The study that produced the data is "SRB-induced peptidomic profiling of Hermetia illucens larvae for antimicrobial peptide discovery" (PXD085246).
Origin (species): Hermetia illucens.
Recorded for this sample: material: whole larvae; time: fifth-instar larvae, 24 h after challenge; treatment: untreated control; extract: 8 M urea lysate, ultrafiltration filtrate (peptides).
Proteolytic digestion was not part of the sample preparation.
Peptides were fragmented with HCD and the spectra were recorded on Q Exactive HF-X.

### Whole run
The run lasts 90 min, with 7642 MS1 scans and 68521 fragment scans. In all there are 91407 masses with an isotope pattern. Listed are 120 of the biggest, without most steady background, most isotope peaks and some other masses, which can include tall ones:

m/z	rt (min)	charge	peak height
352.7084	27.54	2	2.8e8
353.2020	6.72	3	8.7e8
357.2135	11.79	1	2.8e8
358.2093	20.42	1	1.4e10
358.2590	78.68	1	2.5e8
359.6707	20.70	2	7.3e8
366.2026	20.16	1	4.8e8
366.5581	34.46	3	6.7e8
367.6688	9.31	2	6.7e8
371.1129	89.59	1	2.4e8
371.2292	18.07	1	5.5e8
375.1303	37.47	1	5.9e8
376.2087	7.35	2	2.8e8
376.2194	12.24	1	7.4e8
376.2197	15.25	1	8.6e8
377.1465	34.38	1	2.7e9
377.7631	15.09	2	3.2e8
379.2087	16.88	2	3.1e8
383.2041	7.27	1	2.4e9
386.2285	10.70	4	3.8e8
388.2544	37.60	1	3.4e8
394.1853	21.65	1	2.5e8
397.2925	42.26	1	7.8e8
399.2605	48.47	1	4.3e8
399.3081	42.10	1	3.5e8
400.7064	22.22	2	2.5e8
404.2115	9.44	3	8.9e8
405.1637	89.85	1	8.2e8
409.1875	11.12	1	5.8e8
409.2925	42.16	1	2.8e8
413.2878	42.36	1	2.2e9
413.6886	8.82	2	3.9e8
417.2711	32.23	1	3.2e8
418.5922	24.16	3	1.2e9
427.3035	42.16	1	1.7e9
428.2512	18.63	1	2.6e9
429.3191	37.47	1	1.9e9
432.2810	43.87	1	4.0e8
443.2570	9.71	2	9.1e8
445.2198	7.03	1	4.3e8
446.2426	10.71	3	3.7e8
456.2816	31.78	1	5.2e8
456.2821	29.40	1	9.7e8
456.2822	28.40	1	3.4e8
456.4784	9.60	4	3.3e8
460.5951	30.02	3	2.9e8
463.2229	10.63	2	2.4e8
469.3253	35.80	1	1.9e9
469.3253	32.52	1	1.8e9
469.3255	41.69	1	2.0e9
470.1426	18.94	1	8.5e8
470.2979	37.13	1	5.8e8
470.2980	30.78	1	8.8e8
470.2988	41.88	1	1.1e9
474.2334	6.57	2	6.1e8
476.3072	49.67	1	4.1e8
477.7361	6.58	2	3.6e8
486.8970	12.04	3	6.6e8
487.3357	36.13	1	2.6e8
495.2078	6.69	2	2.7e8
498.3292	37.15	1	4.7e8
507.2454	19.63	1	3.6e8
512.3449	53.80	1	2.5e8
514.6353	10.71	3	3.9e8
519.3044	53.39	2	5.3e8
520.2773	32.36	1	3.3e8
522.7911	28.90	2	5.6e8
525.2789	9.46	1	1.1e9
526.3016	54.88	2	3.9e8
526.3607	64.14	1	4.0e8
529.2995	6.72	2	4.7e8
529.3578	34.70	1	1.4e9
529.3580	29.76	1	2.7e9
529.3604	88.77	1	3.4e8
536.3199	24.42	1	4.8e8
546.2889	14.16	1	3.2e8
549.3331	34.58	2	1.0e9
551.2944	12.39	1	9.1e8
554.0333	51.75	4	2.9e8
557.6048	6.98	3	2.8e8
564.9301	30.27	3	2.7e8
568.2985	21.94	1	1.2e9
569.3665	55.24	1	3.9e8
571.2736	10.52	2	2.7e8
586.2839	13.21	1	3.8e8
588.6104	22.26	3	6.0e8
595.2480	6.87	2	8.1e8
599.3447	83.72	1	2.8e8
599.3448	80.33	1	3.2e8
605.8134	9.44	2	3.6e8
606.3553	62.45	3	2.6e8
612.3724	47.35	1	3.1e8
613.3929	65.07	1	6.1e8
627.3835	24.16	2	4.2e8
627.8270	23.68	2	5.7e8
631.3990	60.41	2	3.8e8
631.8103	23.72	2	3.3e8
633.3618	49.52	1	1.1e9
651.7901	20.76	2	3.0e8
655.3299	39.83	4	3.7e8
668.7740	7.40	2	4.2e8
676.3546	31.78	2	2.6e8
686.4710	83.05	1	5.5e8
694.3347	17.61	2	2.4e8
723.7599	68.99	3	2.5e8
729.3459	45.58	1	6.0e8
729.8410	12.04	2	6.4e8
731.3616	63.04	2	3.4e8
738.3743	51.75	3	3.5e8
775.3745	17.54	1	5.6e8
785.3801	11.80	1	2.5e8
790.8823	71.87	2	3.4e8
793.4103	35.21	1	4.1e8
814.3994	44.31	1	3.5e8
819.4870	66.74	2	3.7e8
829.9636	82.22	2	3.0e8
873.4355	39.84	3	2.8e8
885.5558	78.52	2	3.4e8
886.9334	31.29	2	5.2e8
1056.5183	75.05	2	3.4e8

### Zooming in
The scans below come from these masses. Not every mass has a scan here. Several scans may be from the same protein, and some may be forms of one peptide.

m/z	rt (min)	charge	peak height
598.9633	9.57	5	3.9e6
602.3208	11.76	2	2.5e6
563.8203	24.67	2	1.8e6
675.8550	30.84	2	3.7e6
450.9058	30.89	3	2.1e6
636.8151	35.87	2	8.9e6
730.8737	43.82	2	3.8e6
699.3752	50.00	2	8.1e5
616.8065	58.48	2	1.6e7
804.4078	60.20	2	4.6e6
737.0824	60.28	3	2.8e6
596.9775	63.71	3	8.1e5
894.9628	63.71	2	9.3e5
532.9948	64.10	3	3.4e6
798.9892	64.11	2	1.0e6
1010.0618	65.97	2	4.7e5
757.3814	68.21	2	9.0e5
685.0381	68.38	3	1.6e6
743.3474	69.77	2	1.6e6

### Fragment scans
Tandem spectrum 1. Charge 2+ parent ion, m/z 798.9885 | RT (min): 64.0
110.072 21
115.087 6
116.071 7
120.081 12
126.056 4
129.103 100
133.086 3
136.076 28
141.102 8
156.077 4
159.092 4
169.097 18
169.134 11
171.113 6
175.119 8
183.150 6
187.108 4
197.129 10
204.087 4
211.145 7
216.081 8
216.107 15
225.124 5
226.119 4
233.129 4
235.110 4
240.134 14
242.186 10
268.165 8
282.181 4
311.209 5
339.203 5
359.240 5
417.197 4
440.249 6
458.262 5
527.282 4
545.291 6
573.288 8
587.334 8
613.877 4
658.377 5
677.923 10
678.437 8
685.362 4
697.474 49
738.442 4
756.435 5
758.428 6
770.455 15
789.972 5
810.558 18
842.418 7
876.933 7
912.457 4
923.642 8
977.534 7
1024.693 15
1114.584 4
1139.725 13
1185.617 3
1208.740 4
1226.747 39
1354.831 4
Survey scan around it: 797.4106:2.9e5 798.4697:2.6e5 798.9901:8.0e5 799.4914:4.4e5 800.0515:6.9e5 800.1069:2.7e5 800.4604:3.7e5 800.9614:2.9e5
ID: (ac)-SLKSDTLIPKILAR (very strong)
Peak assignments: 697.474: y6, 1226.747: y11, 810.558: y7, 1024.693: y9, 1139.725: y10, 677.923: y12 2+, 175.119: y1, 573.288: b5, 923.642: y8, 545.291: a5, 440.249: b4-H2O, 458.262: b4, 789.972: precursor-H2O 2+, 225.124: b2-H2O, 359.240: y3, 613.877: y11 2+, 1354.831: y12, 1208.740: y11-H2O, 417.197: int SDTL

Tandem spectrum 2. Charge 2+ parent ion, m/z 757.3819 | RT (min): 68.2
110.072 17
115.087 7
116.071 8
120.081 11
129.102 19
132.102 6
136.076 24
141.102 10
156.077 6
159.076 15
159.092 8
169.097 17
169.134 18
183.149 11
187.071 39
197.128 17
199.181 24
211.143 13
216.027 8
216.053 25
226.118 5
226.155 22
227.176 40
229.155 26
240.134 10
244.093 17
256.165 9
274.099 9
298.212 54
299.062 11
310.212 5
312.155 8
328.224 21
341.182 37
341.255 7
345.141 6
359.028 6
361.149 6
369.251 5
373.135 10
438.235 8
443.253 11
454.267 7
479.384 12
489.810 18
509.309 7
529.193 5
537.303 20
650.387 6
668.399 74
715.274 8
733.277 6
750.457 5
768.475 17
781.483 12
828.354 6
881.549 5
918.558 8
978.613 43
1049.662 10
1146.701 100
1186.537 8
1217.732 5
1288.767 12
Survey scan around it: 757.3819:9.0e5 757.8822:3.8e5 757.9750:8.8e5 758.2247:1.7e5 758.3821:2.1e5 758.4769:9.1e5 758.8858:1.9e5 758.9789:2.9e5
ID: DAGESSWIPKDPVL (very strong)
Peak assignments: 668.399: y6, 187.071: b2, 341.182: int PKD, 328.224: y3, 537.303: int PKDPV, 244.093: b3, 159.076: a2, 781.483: y7, 443.253: y4, 373.135: b4, 715.274: b7-H2O, 312.155: int DPV, 159.092: W immonium, 438.235: int PKDP, 1186.537: b11, 454.267: int IPKD, 733.277: b7, 650.387: y6-H2O, 361.149: int SSW, 828.354: b8-H2O, 345.141: a4, 132.102: y1, 529.193: b6-H2O, 310.212: y3-H2O
Likely interfering peptide: LLAAPAPIVAARAAPL, charge 2, m/z 757.98; its peaks: 227.176: b2, 229.155: y2, 298.212: b3, 369.251: b4, 768.475: y8, 978.613: y10, 1146.701: y12, 1217.732: y13, 1288.767: y14

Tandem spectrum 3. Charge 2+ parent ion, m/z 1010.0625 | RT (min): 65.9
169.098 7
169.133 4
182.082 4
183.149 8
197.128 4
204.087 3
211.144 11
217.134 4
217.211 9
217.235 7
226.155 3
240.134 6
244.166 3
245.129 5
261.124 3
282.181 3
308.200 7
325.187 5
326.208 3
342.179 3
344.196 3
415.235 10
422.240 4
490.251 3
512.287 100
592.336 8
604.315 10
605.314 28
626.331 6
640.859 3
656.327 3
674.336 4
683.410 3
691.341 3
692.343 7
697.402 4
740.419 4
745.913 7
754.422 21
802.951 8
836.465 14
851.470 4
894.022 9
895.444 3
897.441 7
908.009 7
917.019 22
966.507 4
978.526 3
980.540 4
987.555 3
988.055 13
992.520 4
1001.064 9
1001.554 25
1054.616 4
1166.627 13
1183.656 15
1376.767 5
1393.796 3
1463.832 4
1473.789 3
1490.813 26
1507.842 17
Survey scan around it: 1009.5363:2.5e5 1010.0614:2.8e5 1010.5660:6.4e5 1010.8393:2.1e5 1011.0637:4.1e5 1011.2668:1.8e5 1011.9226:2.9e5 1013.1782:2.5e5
ID: RRANIATTLGEPINPPLW (strong)
Peak assignments: 512.287: y4, 1490.813: b14-NH3, 1001.554: precursor-NH3 2+, 754.422: b14 2+, 1507.842: b14, 1183.656: b11, 836.465: y7, 1166.627: b11-NH3, 211.144: int PI, 415.235: y3, 1001.064: precursor-H2O 2+, 592.336: b11 2+, 802.951: b15 2+, 183.149: int PI-CO, 308.200: int PPL, 908.009: b17 2+, 745.913: b14-NH3 2+, 626.331: y5, 1376.767: b13-NH3, 325.187: int PIN, 851.470: b16 2+, 1054.616: b10, 422.240: int PINP, 697.402: b13 2+, 1393.796: b13, 640.859: b12 2+

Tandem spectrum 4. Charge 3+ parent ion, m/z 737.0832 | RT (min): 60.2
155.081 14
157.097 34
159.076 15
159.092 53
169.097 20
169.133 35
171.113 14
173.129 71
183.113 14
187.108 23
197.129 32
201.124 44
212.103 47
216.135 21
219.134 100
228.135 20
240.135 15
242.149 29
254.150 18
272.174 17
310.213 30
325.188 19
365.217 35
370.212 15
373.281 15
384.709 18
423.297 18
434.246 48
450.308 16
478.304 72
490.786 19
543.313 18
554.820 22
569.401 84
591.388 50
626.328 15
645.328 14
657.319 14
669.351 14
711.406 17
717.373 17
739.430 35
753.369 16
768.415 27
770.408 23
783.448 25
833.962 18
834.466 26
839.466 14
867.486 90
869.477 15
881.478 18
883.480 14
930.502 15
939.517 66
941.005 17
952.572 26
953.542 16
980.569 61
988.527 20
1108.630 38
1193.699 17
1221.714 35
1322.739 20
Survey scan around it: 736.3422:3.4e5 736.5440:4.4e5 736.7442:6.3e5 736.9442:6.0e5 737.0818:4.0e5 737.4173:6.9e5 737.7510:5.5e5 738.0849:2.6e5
ID: VGAGGRQLQIQITKDTPNLSI (very strong)
Peak assignments: 219.134: y2, 867.486: b9, 939.517: b18 2+, 980.569: b10, 434.246: b9 2+, 212.103: int PN, 201.124: y2-H2O, 1108.630: b11, 1221.714: b12, 739.430: b8, 157.097: b2, 242.149: int QL, 952.572: a10, 834.466: b16 2+ isotope, 783.448: b15 2+, 554.820: b11 2+, 1322.739: b13, 228.135: b3, 988.527: y9, 325.188: int PNL, 490.786: b10 2+, 543.313: y5, 833.962: b16 2+, 930.502: b18-H2O 2+, 626.328: b7, 869.477: y8-H2O, 370.212: b8 2+

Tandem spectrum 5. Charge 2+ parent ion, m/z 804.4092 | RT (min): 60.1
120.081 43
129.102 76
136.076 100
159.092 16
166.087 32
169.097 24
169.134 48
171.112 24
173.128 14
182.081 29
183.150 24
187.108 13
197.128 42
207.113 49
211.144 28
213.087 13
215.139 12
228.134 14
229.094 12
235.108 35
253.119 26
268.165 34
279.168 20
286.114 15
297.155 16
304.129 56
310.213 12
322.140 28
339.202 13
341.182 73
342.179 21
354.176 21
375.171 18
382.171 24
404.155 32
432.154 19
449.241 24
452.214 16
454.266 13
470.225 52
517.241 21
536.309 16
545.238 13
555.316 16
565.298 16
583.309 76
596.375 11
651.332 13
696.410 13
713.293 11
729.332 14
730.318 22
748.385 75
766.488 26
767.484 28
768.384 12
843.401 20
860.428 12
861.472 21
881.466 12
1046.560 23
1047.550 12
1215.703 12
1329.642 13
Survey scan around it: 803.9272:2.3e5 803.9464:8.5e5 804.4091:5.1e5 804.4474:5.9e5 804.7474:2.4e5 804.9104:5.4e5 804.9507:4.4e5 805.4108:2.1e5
ID: IGGNGYGQLPDKELF (very strong)
Peak assignments: 136.076: Y immonium, 583.309: int PDKEL, 748.385: y6, 341.182: int PDK, 470.225: int PDKE, 120.081: F immonium, 166.087: y1, 382.171: b5-NH3, 171.112: b2, 1046.560: y9, 730.318: b8-NH3, 342.179: b4, 861.472: y7, 843.401: b9-NH3, 279.168: y2, 536.309: y4, 286.114: int GGNG, 729.332: b8-H2O, 228.134: b3, 1329.642: b13, 651.332: y5, 545.238: b6-NH3, 454.266: int LPDK, 339.202: int QLP, 860.428: b9, 229.094: int GGN

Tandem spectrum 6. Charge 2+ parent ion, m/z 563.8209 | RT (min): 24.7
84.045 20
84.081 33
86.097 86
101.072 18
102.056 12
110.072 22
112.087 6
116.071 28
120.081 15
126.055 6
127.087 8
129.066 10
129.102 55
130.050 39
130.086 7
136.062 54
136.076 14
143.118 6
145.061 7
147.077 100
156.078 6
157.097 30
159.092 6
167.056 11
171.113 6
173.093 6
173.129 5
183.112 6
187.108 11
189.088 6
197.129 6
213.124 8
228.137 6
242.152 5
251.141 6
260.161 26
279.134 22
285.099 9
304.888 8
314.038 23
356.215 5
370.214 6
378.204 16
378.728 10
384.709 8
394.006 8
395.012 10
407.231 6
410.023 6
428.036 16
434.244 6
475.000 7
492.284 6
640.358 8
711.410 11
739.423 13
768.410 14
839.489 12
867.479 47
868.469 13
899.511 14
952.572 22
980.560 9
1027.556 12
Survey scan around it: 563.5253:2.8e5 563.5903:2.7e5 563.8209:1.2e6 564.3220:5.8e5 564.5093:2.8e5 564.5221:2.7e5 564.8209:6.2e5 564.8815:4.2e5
Against scan 4, the neutral mass is about 1082.60 Da lighter. Shared peaks include scan 4's b2, b3, b8, b8 2+, b9, b9 2+ and b10.
ID: VGAGGRQLQIQ (very strong)
Peak assignments: 147.077: y1, 86.097: L/I immonium, 129.102: a2, 867.479: b9, 130.050: y1-NH3, 157.097: b2, 260.161: y2, 952.572: a10, 84.045: Q-NH3 immonium, 101.072: Q immonium, 899.511: y8, 739.423: b8, 1027.556: y10, 839.489: a9, 129.066: y1-H2O, 980.560: b10, 434.244: b9 2+, 370.214: b8 2+, 112.087: R-NH3 immonium, 228.137: b3, 242.152: y2-H2O

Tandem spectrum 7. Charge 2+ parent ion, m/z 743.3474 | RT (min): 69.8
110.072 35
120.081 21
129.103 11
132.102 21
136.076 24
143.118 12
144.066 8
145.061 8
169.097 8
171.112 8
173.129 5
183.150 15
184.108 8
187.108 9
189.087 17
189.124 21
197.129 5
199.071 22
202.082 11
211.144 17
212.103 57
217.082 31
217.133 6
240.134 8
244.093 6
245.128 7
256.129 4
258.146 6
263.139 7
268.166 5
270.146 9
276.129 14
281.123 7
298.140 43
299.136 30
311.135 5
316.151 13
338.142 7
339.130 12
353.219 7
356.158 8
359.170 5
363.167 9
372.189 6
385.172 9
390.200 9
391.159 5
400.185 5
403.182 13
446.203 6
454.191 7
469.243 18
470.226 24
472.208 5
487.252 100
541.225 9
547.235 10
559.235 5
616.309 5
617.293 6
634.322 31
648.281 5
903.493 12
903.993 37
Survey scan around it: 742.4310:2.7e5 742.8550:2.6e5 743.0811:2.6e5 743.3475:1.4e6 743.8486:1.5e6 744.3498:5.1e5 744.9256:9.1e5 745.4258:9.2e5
ID: DTVSSSFQFPNSGL (very strong)
Peak assignments: 487.252: y5, 212.103: int PN, 298.140: b3-H2O, 634.322: y6, 217.082: b2, 299.136: int PNS, 470.226: y5-NH3, 199.071: b2-H2O, 132.102: y1, 189.124: y2, 120.081: F immonium, 469.243: y5-H2O, 189.087: a2, 316.151: b3, 403.182: b4, 202.082: int NS, 363.167: int SFQ, 390.200: y4, 385.172: b4-H2O, 187.108: int VS, 356.158: int PNSG, 169.097: int VS-H2O, 145.061: int SG, 184.108: int PN-CO, 171.112: y2-H2O, 281.123: int PNS-H2O, 245.128: int FP, 258.146: y3-H2O, 617.293: y6-NH3, 217.133: int FP-CO, 446.203: int FPNS, 372.189: y4-H2O, 472.208: b5-H2O, 359.170: int FPN, 616.309: y6-H2O, 559.235: b6-H2O

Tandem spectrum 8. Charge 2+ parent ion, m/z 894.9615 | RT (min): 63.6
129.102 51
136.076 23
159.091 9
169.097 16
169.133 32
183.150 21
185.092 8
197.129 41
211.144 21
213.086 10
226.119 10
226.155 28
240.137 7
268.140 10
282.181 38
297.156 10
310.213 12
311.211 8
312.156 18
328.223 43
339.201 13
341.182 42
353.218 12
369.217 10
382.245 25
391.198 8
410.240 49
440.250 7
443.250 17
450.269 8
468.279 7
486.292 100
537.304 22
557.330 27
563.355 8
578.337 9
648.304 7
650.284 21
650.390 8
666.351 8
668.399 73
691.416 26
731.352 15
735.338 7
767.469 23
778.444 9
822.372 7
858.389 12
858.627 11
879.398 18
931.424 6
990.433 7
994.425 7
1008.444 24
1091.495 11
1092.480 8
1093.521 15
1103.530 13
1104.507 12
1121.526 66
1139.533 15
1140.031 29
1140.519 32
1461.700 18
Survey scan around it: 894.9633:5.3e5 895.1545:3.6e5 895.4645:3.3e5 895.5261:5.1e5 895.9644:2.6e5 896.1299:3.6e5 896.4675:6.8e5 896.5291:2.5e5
Against scan 2, the neutral mass is about 275.16 Da heavier. Shared peaks include scan 2's y3, y4 and y6. Moved by the same mass: scan 2's b4 to 648.304 (b6 here), b7 to 1008.444 (b9 here), b11 to 1461.700 (b13 here).
ID: KFDAGESSWIPKDPVL (very strong)
Peak assignments: 668.399: y6, 1121.526: b10, 328.223: y3, 341.182: int PKD, 1008.444: b9, 537.304: int PKDPV, 1461.700: b13, 312.156: int DPV, 443.250: y4, 731.352: b13 2+, 1104.507: b10-NH3, 310.213: y3-H2O, 159.091: W immonium, 391.198: b3, 650.390: y6-H2O, 822.372: b8, 735.338: b7, 440.250: int KDPV, 648.304: b6, 990.433: b9-H2O

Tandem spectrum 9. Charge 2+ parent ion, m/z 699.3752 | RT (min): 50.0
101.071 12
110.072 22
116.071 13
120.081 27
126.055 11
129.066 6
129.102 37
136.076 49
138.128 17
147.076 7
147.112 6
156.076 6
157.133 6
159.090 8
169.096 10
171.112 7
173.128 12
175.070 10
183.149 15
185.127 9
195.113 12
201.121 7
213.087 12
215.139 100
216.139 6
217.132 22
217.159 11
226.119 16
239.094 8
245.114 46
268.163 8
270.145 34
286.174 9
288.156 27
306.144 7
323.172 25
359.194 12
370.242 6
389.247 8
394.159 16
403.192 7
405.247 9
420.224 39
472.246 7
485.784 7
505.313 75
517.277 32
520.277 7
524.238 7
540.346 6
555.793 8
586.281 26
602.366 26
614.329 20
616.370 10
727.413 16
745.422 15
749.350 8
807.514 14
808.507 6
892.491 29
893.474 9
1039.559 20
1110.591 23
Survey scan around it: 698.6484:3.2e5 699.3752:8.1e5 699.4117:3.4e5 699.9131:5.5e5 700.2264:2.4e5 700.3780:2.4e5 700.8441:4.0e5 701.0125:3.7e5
ID: SSIAFFENLNKK (very strong)
Peak assignments: 129.102: y1-H2O, 270.145: b3-H2O, 892.491: y7, 288.156: b3, 120.081: F immonium, 1110.591: y9, 1039.559: y8, 727.413: y6-H2O, 745.422: y6, 359.194: b4, 616.370: y5, 175.070: b2, 389.247: y3, 555.793: y9 2+, 520.277: y8 2+, 147.076: a2, 147.112: y1

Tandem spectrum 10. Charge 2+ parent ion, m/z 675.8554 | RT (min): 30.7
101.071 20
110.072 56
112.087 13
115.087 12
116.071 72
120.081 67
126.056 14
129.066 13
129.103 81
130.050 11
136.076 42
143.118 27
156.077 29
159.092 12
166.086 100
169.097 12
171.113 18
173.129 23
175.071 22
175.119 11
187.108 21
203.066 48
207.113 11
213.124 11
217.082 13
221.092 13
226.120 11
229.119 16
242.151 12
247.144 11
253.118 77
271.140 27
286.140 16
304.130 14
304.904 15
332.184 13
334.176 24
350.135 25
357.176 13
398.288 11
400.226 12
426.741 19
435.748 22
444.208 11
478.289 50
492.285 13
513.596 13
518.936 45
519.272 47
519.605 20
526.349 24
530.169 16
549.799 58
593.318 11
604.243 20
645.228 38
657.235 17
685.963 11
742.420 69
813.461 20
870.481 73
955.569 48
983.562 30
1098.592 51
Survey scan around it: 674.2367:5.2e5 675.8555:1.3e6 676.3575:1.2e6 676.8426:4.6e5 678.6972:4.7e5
ID: RKLQTDAGIDSF (very strong)
Peak assignments: 166.086: y1, 253.118: y2, 870.481: b8, 742.420: b6, 120.081: F immonium, 549.799: b10 2+, 1098.592: b10, 955.569: a9, 983.562: b9, 350.135: y3-H2O, 526.349: b4, 435.748: b8 2+, 813.461: b7, 101.071: Q immonium, 426.741: b8-H2O 2+, 286.140: int GID, 357.176: int DAGI, 492.285: b9 2+, 112.087: R-NH3 immonium, 242.151: int AGI, 593.318: b11 2+, 398.288: b3

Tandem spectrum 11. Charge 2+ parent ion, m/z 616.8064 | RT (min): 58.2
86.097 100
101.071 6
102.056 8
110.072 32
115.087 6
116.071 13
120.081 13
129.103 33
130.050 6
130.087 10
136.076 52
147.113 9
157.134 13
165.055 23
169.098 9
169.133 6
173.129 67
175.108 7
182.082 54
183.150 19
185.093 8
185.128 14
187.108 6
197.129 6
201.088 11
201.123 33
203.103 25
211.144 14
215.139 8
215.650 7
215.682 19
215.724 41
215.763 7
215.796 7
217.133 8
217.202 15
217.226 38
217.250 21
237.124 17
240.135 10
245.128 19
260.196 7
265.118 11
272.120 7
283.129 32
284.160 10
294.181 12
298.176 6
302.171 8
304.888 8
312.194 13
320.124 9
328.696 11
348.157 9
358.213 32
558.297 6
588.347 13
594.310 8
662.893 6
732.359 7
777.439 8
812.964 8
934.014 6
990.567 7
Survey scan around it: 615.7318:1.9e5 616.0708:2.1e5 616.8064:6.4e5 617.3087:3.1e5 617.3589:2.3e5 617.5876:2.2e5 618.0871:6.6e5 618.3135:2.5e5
ID: unassigned

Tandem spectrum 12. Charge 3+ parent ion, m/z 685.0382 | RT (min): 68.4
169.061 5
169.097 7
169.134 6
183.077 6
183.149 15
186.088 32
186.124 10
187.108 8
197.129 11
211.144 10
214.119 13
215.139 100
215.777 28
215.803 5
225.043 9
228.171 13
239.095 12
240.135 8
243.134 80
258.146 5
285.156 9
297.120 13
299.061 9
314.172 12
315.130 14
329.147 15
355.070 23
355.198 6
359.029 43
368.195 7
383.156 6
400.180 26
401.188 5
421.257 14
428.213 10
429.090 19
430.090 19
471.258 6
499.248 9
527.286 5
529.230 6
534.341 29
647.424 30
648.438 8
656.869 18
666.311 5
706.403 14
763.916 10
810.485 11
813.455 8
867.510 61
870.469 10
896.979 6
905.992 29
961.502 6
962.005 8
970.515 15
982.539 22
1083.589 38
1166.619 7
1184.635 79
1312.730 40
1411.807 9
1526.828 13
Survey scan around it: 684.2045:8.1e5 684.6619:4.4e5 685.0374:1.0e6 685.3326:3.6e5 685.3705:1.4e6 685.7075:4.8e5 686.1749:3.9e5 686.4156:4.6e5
ID: IEANVDVKTTDGYLLRVF (very strong)
Peak assignments: 215.139: a2, 243.134: b2, 1184.635: y10, 867.510: y7, 1312.730: y11, 1083.589: y9, 186.088: int AN, 647.424: y5, 534.341: y4, 905.992: y16 2+, 982.539: y8, 656.869: y11 2+, 970.515: b9, 329.147: int NVD, 421.257: y3, 706.403: y12 2+, 315.130: int EAN, 228.171: int VK, 297.120: int EAN-H2O, 1526.828: y13, 214.119: int NV, 314.172: b3, 810.485: y6, 870.469: y15 2+, 428.213: b4, 763.916: y13 2+, 186.124: int NV-CO, 285.156: int ANV, 1411.807: y12, 962.005: y17-NH3 2+, 813.455: y14 2+, 1166.619: y10-H2O, 961.502: y17-H2O 2+, 896.979: y16-H2O 2+, 527.286: b5

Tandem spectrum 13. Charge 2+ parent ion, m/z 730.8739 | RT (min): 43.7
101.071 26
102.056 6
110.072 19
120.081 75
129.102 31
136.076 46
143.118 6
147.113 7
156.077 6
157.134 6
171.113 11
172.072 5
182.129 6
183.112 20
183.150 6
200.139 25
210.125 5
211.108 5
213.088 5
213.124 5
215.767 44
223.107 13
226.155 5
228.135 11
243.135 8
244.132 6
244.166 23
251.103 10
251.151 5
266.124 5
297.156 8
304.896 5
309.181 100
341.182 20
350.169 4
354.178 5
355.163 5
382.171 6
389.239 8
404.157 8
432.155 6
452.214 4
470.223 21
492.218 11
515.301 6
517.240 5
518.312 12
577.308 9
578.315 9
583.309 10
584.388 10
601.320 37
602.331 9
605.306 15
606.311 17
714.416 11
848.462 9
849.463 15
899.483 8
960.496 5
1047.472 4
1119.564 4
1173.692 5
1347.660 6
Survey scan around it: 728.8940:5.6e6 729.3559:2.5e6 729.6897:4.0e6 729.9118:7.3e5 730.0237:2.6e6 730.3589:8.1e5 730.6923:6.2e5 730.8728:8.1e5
Relative to scan 5, the neutral mass is about 147.07 Da lighter. Recurring here: that scan's b2 and b3. Moved by the same mass: that scan's y4 to 389.239 (y3 here), y6 to 601.320 (y5 here), y9 to 899.483 (y8 here).
ID: IGGNGYGQLPDKEL (very strong)
Peak assignments: 136.076: Y immonium, 601.320: y5, 101.071: Q immonium, 200.139: a3, 470.223: int PDKE, 341.182: int PDK, 171.113: b2, 228.135: b3, 583.309: y5-H2O, 899.483: y8, 389.239: y3, 243.135: y2-H2O, 143.118: a2, 1347.660: y13, 382.171: b5-NH3, 102.056: E immonium, 210.125: b3-H2O, 1119.564: y10

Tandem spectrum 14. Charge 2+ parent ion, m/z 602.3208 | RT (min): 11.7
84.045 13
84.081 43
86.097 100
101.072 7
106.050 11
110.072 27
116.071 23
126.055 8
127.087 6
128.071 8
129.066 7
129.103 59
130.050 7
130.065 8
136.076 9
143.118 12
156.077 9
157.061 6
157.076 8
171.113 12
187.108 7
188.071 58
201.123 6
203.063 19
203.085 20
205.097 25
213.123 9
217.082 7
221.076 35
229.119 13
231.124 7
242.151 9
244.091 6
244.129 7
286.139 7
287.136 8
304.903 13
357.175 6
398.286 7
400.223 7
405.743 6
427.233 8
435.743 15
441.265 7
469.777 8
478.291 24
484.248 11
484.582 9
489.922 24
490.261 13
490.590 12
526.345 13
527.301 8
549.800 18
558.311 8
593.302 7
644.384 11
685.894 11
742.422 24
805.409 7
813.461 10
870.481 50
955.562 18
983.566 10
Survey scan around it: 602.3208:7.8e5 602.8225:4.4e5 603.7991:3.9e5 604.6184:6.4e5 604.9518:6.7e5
Relative to scan 10, this peptide measures about 147.07 Da lighter. The peaks in common include that scan's b3, b4, b6, b7, b8, b8 2+, b9 and b10 2+. Moved by the same mass: scan 10's y2 to 106.050 (y1 here).
ID: RKLQTDAGIDS (strong)
Peak assignments: 86.097: L/I immonium, 870.481: b8, 84.081: K-NH3 immonium, 221.076: y2, 742.422: b6, 549.800: b10 2+, 435.743: b8 2+, 84.045: Q-NH3 immonium, 526.345: b4, 106.050: y1, 813.461: b7, 983.566: b9, 242.151: int AGI, 427.233: b8-NH3 2+, 101.072: Q immonium, 286.139: int GID, 398.286: b3, 357.175: int DAGI, 244.091: int DAG

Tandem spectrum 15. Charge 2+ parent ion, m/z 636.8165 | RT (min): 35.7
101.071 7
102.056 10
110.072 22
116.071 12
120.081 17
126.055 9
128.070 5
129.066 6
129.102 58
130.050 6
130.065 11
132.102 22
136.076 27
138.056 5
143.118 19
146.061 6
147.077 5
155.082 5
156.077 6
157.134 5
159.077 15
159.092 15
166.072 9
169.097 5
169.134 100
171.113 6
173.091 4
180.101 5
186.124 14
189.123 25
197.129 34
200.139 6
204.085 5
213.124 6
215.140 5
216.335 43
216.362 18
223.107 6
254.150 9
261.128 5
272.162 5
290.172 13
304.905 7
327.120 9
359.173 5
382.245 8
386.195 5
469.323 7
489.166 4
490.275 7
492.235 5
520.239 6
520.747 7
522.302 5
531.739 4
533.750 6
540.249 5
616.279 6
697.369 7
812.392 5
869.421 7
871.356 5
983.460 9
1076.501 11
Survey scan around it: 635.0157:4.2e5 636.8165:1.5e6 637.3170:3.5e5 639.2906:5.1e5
ID: PVGKWEDGNTGI (very strong)
Peak assignments: 169.134: a2, 197.129: b2, 189.123: y2, 132.102: y1, 159.092: W immonium, 290.172: y3, 1076.501: y10, 102.056: E immonium, 983.460: b9, 254.150: b3, 382.245: b4, 869.421: b8, 697.369: b6, 533.750: b10-H2O 2+, 171.113: y2-H2O, 492.235: b9 2+, 812.392: b7, 272.162: y3-H2O

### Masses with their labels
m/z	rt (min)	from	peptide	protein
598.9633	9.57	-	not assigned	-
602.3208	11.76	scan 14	RKLQTDAGIDS	Uncharacterized protein (A0A7R8Z2J4)
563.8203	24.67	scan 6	VGAGGRQLQIQ	Uncharacterized protein (A0A7R8Z2J4)
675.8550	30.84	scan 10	RKLQTDAGIDSF	Uncharacterized protein (A0A7R8Z2J4)
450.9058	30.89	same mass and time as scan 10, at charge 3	RKLQTDAGIDSF	Uncharacterized protein (A0A7R8Z2J4)
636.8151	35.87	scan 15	PVGKWEDGNTGI	Uncharacterized protein (A0A7R8Z2J4)
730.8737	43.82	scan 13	IGGNGYGQLPDKEL	Uncharacterized protein (A0A7R8Z2J4)
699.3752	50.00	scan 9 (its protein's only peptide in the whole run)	SSIAFFENLNKK	Uncharacterized protein (A0A7R8V433) (rests on one peptide)
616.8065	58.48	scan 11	not assigned	-
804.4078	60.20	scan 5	IGGNGYGQLPDKELF	Uncharacterized protein (A0A7R8Z2J4)
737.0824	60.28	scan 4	VGAGGRQLQIQITKDTPNLSI	Uncharacterized protein (A0A7R8Z2J4)
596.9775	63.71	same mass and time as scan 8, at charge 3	KFDAGESSWIPKDPVL	Uncharacterized protein (A0A7R8Z2J4)
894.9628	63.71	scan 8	KFDAGESSWIPKDPVL	Uncharacterized protein (A0A7R8Z2J4)
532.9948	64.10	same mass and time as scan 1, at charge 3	(ac)-SLKSDTLIPKILAR	SCP2 domain-containing protein (A0A7R8YTC9)
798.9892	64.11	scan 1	(ac)-SLKSDTLIPKILAR	SCP2 domain-containing protein (A0A7R8YTC9)
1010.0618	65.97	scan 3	RRANIATTLGEPINPPLW	Uncharacterized protein (A0A7R8Z2J4)
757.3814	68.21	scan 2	DAGESSWIPKDPVL	Uncharacterized protein (A0A7R8Z2J4)
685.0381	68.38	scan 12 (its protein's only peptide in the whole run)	IEANVDVKTTDGYLLRVF	Small ribosomal subunit protein eS1 (A0A7R8UBK1) (rests on one peptide)
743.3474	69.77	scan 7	DTVSSSFQFPNSGL	Uncharacterized protein (A0A7R8Z2J4)

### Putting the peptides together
- Scans 2, 3, 4, 5, 6, 7, 8, 10, 13, 14 and 15: 11 peptides of Uncharacterized protein (HERILL_LOCUS15938, A0A7R8Z2J4). These scans cover residues 23-36, 82-102, 386-413, 492-506, 552-569 and 609-620 of its 646 residues.